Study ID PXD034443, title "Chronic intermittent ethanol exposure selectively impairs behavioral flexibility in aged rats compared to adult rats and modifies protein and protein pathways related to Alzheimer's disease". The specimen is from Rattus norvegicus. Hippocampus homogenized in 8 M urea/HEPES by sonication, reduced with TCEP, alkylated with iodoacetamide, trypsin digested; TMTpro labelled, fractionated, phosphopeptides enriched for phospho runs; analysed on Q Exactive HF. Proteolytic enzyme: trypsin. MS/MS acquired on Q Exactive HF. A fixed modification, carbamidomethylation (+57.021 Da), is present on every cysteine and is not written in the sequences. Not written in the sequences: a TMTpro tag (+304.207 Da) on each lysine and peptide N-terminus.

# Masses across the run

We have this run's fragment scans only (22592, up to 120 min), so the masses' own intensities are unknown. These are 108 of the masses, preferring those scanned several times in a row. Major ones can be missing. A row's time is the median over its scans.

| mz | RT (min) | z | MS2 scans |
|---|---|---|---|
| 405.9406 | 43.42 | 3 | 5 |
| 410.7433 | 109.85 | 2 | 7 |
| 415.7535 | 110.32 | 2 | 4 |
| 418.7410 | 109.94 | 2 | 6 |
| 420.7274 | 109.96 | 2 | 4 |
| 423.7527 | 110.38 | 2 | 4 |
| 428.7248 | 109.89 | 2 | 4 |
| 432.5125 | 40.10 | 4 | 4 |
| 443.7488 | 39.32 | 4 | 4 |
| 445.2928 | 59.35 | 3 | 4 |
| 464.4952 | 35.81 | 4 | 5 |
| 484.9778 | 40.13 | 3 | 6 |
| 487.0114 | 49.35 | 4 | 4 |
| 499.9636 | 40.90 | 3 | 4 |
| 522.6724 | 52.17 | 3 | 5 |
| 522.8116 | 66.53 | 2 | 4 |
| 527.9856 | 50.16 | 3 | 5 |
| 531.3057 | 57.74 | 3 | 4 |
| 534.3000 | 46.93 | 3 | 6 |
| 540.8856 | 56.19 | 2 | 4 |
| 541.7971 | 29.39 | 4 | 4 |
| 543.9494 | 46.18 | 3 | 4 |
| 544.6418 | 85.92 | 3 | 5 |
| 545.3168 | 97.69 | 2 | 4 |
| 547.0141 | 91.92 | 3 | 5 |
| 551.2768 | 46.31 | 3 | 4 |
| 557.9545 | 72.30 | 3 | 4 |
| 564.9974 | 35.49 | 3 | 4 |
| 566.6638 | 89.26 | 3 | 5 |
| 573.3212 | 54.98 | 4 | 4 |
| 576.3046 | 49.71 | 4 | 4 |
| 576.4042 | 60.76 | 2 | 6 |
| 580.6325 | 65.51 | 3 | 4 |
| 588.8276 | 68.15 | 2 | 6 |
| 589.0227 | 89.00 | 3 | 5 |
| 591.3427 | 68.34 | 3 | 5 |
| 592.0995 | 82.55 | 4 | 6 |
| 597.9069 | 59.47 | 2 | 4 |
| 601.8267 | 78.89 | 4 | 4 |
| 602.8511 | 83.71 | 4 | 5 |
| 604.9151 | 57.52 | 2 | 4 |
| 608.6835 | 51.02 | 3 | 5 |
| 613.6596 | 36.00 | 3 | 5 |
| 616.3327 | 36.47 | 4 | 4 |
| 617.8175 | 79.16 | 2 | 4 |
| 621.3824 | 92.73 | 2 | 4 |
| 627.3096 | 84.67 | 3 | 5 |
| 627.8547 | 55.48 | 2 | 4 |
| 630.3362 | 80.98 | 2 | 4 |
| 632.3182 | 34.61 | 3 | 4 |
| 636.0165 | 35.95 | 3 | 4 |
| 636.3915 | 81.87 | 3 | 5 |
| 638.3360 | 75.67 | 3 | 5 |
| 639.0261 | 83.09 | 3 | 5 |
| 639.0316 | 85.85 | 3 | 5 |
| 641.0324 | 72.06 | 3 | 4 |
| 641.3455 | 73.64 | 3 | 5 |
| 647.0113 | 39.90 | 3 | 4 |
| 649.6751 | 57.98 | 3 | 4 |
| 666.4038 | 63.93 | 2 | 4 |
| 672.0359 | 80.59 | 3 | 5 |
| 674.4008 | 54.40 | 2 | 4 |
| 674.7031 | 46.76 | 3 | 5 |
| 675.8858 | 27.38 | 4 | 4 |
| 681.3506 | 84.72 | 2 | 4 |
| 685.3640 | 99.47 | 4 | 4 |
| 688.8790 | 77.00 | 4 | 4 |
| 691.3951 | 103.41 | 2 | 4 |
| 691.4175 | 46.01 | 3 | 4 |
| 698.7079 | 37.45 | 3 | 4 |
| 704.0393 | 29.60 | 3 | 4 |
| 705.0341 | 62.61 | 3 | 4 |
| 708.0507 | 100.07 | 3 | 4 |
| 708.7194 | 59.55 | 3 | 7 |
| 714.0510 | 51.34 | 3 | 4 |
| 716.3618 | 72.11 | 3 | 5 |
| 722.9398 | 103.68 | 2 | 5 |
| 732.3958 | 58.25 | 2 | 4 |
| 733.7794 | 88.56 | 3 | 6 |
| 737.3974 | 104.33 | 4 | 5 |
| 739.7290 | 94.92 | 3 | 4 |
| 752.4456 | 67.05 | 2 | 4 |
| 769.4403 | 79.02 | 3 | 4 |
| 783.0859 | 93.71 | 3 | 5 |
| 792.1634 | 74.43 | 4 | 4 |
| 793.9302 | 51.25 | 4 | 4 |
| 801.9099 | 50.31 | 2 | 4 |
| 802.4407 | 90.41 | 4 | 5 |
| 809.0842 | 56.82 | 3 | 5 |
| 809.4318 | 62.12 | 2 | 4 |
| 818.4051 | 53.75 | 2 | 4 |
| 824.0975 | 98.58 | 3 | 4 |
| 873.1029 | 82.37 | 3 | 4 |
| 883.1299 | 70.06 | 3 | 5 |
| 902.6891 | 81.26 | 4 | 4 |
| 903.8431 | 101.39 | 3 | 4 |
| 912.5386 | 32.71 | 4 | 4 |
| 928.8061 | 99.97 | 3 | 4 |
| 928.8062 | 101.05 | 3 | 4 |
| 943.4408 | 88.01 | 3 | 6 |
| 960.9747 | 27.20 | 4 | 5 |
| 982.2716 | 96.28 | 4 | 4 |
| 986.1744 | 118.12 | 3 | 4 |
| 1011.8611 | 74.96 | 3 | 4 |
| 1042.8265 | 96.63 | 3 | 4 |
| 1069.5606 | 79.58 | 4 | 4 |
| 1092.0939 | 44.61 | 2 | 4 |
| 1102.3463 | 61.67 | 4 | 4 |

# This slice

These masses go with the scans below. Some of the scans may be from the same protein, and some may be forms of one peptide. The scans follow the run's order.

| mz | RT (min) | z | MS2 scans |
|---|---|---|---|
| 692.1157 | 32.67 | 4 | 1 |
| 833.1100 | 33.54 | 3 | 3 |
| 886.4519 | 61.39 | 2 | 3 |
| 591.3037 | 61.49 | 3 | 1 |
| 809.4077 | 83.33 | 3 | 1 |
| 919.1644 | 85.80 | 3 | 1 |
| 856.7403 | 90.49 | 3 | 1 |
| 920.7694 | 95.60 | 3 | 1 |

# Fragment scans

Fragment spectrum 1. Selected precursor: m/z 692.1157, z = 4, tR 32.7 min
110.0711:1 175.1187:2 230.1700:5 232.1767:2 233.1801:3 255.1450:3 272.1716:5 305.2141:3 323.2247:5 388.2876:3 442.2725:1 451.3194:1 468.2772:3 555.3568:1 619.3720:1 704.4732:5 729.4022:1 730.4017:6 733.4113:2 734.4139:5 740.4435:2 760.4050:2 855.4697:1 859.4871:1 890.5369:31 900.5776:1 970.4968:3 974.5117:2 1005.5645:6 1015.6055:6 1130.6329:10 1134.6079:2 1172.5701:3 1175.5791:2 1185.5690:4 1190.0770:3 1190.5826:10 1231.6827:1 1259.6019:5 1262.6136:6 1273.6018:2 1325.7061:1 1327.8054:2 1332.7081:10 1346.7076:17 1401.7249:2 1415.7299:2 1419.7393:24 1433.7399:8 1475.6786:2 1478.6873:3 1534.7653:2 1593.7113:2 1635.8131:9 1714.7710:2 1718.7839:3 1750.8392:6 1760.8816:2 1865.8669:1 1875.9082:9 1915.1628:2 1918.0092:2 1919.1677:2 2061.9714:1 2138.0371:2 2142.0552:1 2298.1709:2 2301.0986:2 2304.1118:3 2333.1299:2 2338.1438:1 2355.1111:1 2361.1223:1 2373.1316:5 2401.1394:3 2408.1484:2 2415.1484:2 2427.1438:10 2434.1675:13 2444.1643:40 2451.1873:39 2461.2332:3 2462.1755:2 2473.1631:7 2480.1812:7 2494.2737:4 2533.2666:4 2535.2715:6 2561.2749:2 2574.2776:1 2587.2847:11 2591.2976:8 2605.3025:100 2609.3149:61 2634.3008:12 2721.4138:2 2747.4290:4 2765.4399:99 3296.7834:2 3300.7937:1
Ion assignments: 175.12 (y1 +R), 272.17 (y2 +P), 704.47 (y3 +K), 890.54 (y5 +GE), 1005.56 (y6 +D), 1134.61 (y7 +E), 1332.71 (y9 +PT), 1419.74 (y10 +S), 1534.77 (y11 +D), 1635.81 (y12 +T), 1750.84 (y13 +D), 1865.87 (y14 +D), 2298.17 (y15 +K), 468.28 (b1 +Y), 900.58 (b2 +K), 1015.61 (b3 +D), 1130.63 (b4 +D), 1231.68 (b5 +T), 1346.71 (b6 +D), 1433.74 (b7 +S), 1760.88 (b10 +PTE), 1875.91 (b11 +D), 2061.97 (b13 +GE), 2494.27 (b14 +K), 255.15 (y2-NH3), 1401.72 (y10-H2O), 1415.73 (b7-H2O), 2765.44 (p), 619.37 (GEK internal), 305.21 (whole tag)
Shortlist:
#1 YKDDTDSPTEDGEKPR	99%
From: E3 ubiquitin-protein ligase MGRN1 (Mgrn1, Q5XIQ4)

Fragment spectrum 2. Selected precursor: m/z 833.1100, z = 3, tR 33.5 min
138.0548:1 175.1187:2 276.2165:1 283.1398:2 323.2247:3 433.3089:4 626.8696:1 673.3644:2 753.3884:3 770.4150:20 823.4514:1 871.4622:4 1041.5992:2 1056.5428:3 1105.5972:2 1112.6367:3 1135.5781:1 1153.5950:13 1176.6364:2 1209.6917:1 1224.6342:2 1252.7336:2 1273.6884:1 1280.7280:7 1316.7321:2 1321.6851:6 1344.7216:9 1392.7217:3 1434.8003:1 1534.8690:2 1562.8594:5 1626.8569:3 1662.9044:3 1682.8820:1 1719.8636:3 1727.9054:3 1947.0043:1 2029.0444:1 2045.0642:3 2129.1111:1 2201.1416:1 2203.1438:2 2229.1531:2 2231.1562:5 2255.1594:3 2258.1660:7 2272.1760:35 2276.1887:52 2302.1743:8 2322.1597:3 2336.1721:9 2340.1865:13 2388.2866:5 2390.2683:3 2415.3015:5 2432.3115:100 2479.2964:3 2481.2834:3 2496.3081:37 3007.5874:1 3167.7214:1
Ion assignments: 175.12 (y1 +R), 673.36 (y7), 770.42 (y8 +P), 871.46 (y9 +T), 1056.54 (y11 +GQ), 1153.60 (y12 +P), 1224.63 (y13 +A), 1321.69 (y14 +P), 1392.72 (y15 +A), 1719.86 (y18 +PTE), 1947.00 (y20 +AR), 1105.60 (b7), 1176.64 (b8 +A), 1273.69 (b9 +P), 1344.72 (b10 +A), 1626.86 (b13 +PGQ), 1727.91 (b14 +T), 753.39 (y8-NH3), 1135.58 (y12-H2O), 2029.04 (y21-NH3), 1041.60 (b7-CH4SO), 1112.64 (b8-CH4SO), 1209.69 (b9-CH4SO), 1280.73 (b10-CH4SO), 1434.80 (b12-CH4SO), 1562.86 (b13-CH4SO), 1316.73 (a10)
Shortlist:
#1 M[Oxidation]VARPTEAPAPGQTPPAATASR	99%
From: Rap guanine nucleotide exchange factor 2 (Rapgef2, F1M386)

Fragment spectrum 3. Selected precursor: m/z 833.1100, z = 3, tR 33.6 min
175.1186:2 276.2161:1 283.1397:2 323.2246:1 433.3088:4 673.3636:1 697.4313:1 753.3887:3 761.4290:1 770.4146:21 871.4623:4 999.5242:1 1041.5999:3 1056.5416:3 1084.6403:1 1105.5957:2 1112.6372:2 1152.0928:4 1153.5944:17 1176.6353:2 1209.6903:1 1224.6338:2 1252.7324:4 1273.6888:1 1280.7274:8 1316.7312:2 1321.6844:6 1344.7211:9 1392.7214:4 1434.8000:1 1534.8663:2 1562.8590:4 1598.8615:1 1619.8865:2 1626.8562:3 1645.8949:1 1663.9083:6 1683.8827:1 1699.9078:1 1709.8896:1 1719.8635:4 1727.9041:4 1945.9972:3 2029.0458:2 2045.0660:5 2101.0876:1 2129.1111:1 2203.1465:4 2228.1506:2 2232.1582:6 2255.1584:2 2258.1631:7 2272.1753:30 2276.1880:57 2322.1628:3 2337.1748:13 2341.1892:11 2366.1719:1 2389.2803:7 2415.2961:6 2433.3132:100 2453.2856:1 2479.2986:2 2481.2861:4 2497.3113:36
Same precursor as scan 2 and at about the same time. Recurring here: scan 2's y8, y9, y11, y12, y13, y14, y15 and y18.
Ion assignments: 175.12 (y1 +R), 673.36 (y7), 770.41 (y8 +P), 871.46 (y9 +T), 999.52 (y10 +Q), 1056.54 (y11 +G), 1153.59 (y12 +P), 1224.63 (y13 +A), 1321.68 (y14 +P), 1392.72 (y15 +A), 1719.86 (y18 +PTE), 1105.60 (b7), 1176.64 (b8 +A), 1273.69 (b9 +P), 1344.72 (b10 +A), 1626.86 (b13 +PGQ), 1727.90 (b14 +T), 753.39 (y8-NH3), 2029.05 (y21-NH3), 761.43 (b4-NH3), 1041.60 (b7-CH4SO), 1112.64 (b8-CH4SO), 1209.69 (b9-CH4SO), 1280.73 (b10-CH4SO), 1434.80 (b12-CH4SO), 1562.86 (b13-CH4SO), 1663.91 (b14-CH4SO), 1709.89 (b14-H2O), 1316.73 (a10), 1598.86 (a13), 1699.91 (a14), 2497.31 (p), 283.14 (PGQ internal)
Shortlist:
#1 M[Oxidation]VARPTEAPAPGQTPPAATASR	99%
From: Rap guanine nucleotide exchange factor 2 (Rapgef2, F1M386)

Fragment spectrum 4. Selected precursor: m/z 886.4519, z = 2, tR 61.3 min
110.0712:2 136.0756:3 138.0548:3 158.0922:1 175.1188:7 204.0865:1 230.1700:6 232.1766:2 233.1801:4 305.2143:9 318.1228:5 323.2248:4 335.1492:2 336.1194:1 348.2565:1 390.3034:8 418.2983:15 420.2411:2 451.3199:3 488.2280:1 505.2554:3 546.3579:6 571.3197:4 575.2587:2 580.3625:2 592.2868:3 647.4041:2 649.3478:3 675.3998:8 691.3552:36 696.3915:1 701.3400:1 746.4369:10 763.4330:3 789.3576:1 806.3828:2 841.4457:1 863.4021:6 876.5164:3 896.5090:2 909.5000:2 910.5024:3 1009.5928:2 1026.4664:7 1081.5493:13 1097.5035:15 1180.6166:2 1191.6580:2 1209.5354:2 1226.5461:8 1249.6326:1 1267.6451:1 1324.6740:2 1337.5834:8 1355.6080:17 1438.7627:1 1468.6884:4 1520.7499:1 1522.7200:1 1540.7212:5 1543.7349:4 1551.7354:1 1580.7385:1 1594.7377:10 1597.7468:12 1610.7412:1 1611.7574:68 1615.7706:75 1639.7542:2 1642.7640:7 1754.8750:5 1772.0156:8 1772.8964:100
Ion assignments: 175.12 (y1 +R), 335.15 (y2 +C), 505.26 (y4 +GL), 592.29 (y5 +S), 691.36 (y6 +V), 806.38 (y7 +D), 863.40 (y8 +G), 1026.47 (y9 +Y), 1097.50 (y10 +A), 1226.55 (y11 +E), 418.30 (b1 +I), 546.36 (b2 +Q), 675.40 (b3 +E), 746.44 (b4 +A), 909.50 (b5 +Y), 1081.55 (b7 +GD), 1180.62 (b8 +V), 1267.65 (b9 +S), 1324.67 (b10 +G), 158.09 (y1-NH3), 318.12 (y2-NH3), 488.23 (y4-NH3), 575.26 (y5-NH3), 789.36 (y7-NH3), 1337.58 (y12-NH3), 1249.63 (b9-H2O), 390.30 (a1), 647.40 (a3), 336.12 (YGD internal), 136.08 (Imm-Y), 305.21 (whole tag)
Shortlist:
#1 IQEAYGDVSGLCR	99%
From: Plasma membrane calcium-transporting ATPase 3 (Atp2b3, Q64568)

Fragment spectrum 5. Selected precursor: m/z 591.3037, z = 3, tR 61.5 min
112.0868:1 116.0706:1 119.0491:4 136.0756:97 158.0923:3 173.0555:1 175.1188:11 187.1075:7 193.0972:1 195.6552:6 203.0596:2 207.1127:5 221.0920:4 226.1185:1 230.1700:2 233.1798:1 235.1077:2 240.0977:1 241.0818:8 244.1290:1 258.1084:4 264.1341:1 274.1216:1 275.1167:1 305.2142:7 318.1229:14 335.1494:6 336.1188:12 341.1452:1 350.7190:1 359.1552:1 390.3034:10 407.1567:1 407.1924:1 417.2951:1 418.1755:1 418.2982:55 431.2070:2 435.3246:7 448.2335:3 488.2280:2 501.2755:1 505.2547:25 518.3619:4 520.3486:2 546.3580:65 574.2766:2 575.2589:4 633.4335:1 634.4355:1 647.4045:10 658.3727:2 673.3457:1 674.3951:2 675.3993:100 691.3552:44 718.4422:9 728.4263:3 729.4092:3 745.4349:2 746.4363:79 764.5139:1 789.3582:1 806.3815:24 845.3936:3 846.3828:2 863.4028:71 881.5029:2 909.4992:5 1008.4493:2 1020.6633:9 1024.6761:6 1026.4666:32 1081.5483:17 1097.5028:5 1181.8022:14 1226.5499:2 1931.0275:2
The same neutral mass as scan 4, at another charge and at about the same time. Shared peaks include scan 4's y2, y4, y6, y7, y8, y9, y10 and y11.
Ion assignments: 175.12 (y1 +R), 335.15 (y2 +C), 448.23 (y3 +L), 505.25 (y4 +G), 691.36 (y6 +VS), 806.38 (y7 +D), 863.40 (y8 +G), 1026.47 (y9 +Y), 1097.50 (y10 +A), 1226.55 (y11 +E), 418.30 (b1 +I), 546.36 (b2 +Q), 675.40 (b3 +E), 746.44 (b4 +A), 909.50 (b5 +Y), 1081.55 (b7 +GD), 158.09 (y1-NH3), 318.12 (y2-NH3), 431.21 (y3-NH3), 488.23 (y4-NH3), 574.28 (y5-H2O), 575.26 (y5-NH3), 673.35 (y6-H2O), 789.36 (y7-NH3), 845.39 (y8-H2O), 846.38 (y8-NH3), 1008.45 (y9-H2O), 658.37 (b3-NH3), 728.43 (b4-H2O), 729.41 (b4-NH3), 390.30 (a1), 518.36 (a2), 647.40 (a3), 718.44 (a4), 881.50 (a5), 173.06 (GD internal), 187.11 (VS internal), 193.10 (YG-CO internal), 207.11 (AY-CO internal), 221.09 (YG internal), 226.12 (VSG-H2O internal), 235.11 (AY internal), 240.10 (QE-H2O internal), 244.13 (VSG internal), 258.11 (QE internal), 274.12 (LC internal), 336.12 (YGD internal), 359.16 (GDVS internal), 407.16 (AYGD internal), 418.18 (SGLC internal), 112.09 (Imm-R-NH3), 136.08 (Imm-Y), 305.21 (whole tag)
Shortlist:
#1 IQEAYGDVSGLCR	99%
From: Plasma membrane calcium-transporting ATPase 3 (Atp2b3, Q64568)

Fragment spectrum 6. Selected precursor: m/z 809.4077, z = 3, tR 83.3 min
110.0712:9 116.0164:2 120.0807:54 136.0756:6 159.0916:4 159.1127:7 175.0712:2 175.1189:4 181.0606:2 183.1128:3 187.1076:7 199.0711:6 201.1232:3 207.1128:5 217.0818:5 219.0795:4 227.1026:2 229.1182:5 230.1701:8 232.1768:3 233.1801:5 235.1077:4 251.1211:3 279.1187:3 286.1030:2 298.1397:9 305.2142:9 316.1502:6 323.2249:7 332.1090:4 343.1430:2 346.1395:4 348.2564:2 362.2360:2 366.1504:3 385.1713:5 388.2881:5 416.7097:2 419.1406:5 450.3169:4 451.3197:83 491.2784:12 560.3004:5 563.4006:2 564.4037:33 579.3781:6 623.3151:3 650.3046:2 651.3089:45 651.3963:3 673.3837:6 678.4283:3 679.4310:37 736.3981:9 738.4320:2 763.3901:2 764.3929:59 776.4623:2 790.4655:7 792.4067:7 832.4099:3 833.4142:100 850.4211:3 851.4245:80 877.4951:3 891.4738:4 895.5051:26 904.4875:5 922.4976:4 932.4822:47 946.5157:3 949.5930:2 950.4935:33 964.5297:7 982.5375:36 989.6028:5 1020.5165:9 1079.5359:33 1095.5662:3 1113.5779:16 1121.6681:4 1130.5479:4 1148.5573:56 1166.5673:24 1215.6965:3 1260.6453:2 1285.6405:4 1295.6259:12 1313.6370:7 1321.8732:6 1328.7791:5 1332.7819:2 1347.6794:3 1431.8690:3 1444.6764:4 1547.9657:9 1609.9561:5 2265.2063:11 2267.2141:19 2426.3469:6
Ion assignments: 451.32 (y1 +K), 564.40 (y2 +I), 679.43 (y3 +D), 895.51 (y5 +SE), 982.54 (y6 +S), 1113.58 (y7 +M), 1260.65 (y8 +F), 1347.68 (y9 +S), 362.24 (b1 +G), 491.28 (b2 +E), 651.31 (b3 +C), 764.39 (b4 +I), 851.42 (b5 +S), 950.49 (b6 +V), 1079.54 (b7 +E), 1166.57 (b8 +S), 1313.64 (b9 +F), 1444.68 (b10 +M), 790.47 (y4-H2O), 877.50 (y5-H2O), 964.53 (y6-H2O), 1095.57 (y7-H2O), 833.41 (b5-H2O), 932.48 (b6-H2O), 1148.56 (b8-H2O), 1295.63 (b9-H2O), 623.32 (a3), 736.40 (a4), 922.50 (a6), 1285.64 (a9), 159.11 (SV-CO internal), 175.07 (SS internal), 183.11 (IS-H2O internal), 187.11 (SV internal), 199.07 (ES-H2O internal), 201.12 (IS internal), 207.11 (SF-CO internal), 217.08 (ES internal), 219.08 (MS internal), 229.12 (VE internal), 235.11 (SF internal), 251.12 (FM-CO internal), 279.12 (FM internal), 298.14 (SVE-H2O internal), 316.15 (SVE internal), 332.11 (SED internal), 366.15 (SFM internal), 419.14 (SSED internal), 120.08 (Imm-F), 305.21 (whole tag)
Shortlist:
#1 GECISVESFMSSEDIK	99%
From: Signal-induced proliferation-associated 1-like protein 1 (Sipa1l1, O35412)
Probable second peptide in the scan: QETEVELYNEFPEPIKLDK (4+, m/z 809.20): 792.41 (b4), 891.47 (b5), 1020.52 (b6), 1321.87 (y6), 1547.97 (y8)

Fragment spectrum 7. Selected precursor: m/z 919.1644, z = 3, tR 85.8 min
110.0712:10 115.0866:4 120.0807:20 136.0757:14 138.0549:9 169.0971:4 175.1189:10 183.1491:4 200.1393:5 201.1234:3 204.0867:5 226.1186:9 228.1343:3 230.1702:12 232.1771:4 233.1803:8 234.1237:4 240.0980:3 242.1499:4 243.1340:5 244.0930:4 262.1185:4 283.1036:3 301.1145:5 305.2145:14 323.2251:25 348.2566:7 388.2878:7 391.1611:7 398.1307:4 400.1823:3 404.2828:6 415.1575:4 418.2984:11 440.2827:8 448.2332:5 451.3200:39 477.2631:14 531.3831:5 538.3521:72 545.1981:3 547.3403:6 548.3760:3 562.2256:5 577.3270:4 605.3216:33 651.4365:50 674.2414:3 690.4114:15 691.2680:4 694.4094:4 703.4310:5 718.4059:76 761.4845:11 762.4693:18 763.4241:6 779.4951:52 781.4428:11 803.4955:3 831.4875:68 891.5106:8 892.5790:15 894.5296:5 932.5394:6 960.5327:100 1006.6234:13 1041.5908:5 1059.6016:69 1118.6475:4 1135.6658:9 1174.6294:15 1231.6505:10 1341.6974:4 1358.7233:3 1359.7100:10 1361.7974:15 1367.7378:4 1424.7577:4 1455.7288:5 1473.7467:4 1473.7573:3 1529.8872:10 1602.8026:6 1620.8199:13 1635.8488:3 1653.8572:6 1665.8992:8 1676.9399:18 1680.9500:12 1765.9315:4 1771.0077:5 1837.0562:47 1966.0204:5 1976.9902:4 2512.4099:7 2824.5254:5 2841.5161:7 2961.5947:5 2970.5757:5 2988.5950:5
Ion assignments: 451.32 (y1 +K), 538.35 (y2 +S), 651.44 (y3 +L), 779.50 (y4 +Q), 892.58 (y5 +I), 1006.62 (y6 +N), 1135.67 (y7 +E), 477.26 (b2 +GD), 605.32 (b3 +Q), 718.41 (b4 +I), 831.49 (b5 +L), 960.53 (b6 +E), 1059.60 (b7 +V), 1174.63 (b8 +N[Deamidated]), 1231.65 (b9 +G), 1359.71 (b10 +Q), 1473.75 (b11 +N), 1620.82 (b12 +F), 1976.99 (b15 +ENI), 761.48 (y4-H2O), 762.47 (y4-NH3), 1118.65 (y7-NH3), 1041.59 (b7-H2O), 1341.70 (b10-H2O), 1455.73 (b11-H2O), 1602.80 (b12-H2O), 577.33 (a3), 690.41 (a4), 803.50 (a5), 932.54 (a6), 200.14 (NI-CO internal), 201.12 (LS internal), 228.13 (NI internal), 234.12 (NF-CO internal), 242.15 (QI internal), 243.13 (LE internal), 244.09 (DQ internal), 262.12 (NF internal), 301.11 (N[Deamidated]GQ internal), 391.16 (NFE internal), 400.18 (VN[Deamidated]GQ internal), 415.16 (N[Deamidated]GQN internal), 120.08 (Imm-F), 305.21 (whole tag)
Shortlist:
#1 GDQILEVN[Deamidated]GQNFENIQLSK	99%
From: Rap guanine nucleotide exchange factor 2 (Rapgef2, F1M386)

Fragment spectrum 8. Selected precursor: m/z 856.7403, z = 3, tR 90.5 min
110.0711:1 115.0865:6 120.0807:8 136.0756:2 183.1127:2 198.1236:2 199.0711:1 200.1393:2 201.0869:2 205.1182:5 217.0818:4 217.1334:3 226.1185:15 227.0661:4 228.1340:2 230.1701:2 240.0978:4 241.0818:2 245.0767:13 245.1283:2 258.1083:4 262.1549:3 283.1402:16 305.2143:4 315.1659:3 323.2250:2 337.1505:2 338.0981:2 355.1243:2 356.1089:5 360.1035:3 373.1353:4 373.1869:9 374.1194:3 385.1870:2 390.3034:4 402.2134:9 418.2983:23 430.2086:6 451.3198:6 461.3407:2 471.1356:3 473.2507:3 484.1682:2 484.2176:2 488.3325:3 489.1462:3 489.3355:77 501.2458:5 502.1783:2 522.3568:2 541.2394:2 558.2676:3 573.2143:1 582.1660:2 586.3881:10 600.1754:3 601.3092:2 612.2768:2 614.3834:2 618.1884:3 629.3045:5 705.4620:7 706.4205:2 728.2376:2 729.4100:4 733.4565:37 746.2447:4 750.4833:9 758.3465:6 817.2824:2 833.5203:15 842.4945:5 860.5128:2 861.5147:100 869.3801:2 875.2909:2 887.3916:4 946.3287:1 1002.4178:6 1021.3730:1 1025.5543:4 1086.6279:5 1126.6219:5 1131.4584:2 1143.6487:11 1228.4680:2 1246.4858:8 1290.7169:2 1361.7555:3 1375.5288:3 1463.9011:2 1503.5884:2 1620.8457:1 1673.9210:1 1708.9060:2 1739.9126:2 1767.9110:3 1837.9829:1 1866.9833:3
Ion assignments: 205.12 (y2 +VS), 418.30 (b1 +L), 489.34 (b2 +A), 586.39 (b3 +P), 733.46 (b4 +F), 861.51 (b5 +Q), 1086.63 (b7 +PQ), 1143.65 (b8 +G), 1290.72 (b9 +F), 1361.76 (b10 +A), 315.17 (y3-H2O), 1126.62 (b8-NH3), 390.30 (a1), 461.34 (a2), 705.46 (a4), 833.52 (a5), 198.12 (QP-CO internal), 200.14 (QV-CO internal), 201.09 (AE internal), 217.08 (ED-CO internal), 217.13 (PF-CO internal), 226.12 (QP internal), 227.07 (ED-H2O internal), 228.13 (QV internal), 240.10 (EQ-H2O internal), 245.08 (ED internal), 245.13 (PF internal), 258.11 (EQ internal), 283.14 (PQG internal), 355.12 (DEQ-H2O internal), 356.11 (EED-H2O internal), 360.10 (DED internal), 373.14 (DEQ internal), 373.19 (PFQ internal), 374.12 (EED internal), 430.21 (PQGF internal), 489.15 (EDED internal), 501.25 (FQPQ internal), 502.18 (EDEQ internal), 558.27 (PQGFAG internal), 120.08 (Imm-F), 305.21 (whole tag)
Shortlist:
#1 LAPFQPQGFAGAEEDEDEQVS	99%
From: Rap guanine nucleotide exchange factor 2 (Rapgef2, F1M386)

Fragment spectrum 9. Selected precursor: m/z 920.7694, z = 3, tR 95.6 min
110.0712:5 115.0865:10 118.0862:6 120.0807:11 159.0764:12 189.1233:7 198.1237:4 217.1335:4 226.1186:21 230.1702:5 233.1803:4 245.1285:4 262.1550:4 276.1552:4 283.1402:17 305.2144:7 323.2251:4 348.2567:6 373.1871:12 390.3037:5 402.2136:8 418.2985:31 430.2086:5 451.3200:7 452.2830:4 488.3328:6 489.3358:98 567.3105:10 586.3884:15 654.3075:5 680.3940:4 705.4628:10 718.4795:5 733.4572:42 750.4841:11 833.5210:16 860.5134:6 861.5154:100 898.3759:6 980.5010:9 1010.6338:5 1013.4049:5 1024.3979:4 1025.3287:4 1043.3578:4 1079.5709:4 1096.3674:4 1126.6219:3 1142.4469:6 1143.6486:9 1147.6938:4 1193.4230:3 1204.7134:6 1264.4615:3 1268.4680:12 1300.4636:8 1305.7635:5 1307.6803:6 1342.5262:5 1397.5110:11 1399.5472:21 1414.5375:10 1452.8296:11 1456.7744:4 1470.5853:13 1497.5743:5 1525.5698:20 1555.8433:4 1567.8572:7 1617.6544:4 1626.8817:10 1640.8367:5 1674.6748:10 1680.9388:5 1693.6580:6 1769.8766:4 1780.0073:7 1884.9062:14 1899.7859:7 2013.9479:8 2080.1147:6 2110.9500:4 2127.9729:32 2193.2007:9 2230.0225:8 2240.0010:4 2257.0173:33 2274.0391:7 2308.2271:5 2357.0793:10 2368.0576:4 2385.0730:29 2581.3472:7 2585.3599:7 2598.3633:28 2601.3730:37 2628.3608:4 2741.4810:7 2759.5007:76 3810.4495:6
Compared with scan 8, the neutral mass is about 192.09 Da heavier. Shared peaks include scan 8's b1, b2, b3, b4, b5 and b8.
Ion assignments: 118.09 (y1 +V), 189.12 (y2 +A), 276.16 (y3 +S), 654.31 (y6 +E[Cation:Na]QV), 898.38 (y8 +ED), 1013.40 (y9 +D), 1142.45 (y10 +E), 1342.53 (y12 +AE), 1399.55 (y13 +G), 1470.59 (y14 +A), 1617.65 (y15 +F), 1674.67 (y16 +G), 1899.79 (y18 +PQ), 418.30 (b1 +L), 489.34 (b2 +A), 586.39 (b3 +P), 733.46 (b4 +F), 861.52 (b5 +Q), 1143.65 (b8 +PQG), 1126.62 (b8-NH3), 2240.00 (b18-H2O), 2368.06 (b19-H2O), 390.30 (a1), 705.46 (a4), 833.52 (a5), 283.14 (PQG internal), 373.19 (PFQ internal), 430.21 (PQGF internal), 120.08 (Imm-F), 305.21 (whole tag)
Shortlist:
#1 LAPFQPQGFAGAEEDEDEQVSAV with a sodium ion in place of a proton (+21.982 Da); the site is not settled	90%
From: Rap guanine nucleotide exchange factor 2 (Rapgef2, F1M386)

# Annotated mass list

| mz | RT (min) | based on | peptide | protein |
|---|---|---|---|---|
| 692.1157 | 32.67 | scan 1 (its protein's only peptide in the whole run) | YKDDTDSPTEDGEKPR | Mgrn1 (rests on one peptide) |
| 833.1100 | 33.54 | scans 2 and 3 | M[Oxidation]VARPTEAPAPGQTPPAATASR | Rapgef2 |
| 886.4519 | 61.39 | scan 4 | IQEAYGDVSGLCR | Atp2b3 |
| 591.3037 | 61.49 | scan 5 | IQEAYGDVSGLCR | Atp2b3 |
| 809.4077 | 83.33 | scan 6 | GECISVESFMSSEDIK | Sipa1l1 |
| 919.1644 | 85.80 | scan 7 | GDQILEVN[Deamidated]GQNFENIQLSK | Rapgef2 |
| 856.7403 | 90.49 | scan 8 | LAPFQPQGFAGAEEDEDEQVS | Rapgef2 |
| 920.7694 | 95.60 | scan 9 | LAPFQPQGFAGAEEDEDEQVSAV plus a sodium ion in place of a proton (+21.982 Da), site not determined | Rapgef2 |

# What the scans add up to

- Scans 2, 3, 7, 8 and 9: 4 peptides of Rap guanine nucleotide exchange factor 2 (Rapgef2, F1M386). These scans cover residues 430-448, 1436-1457 and 1474-1496 of its 1496 residues.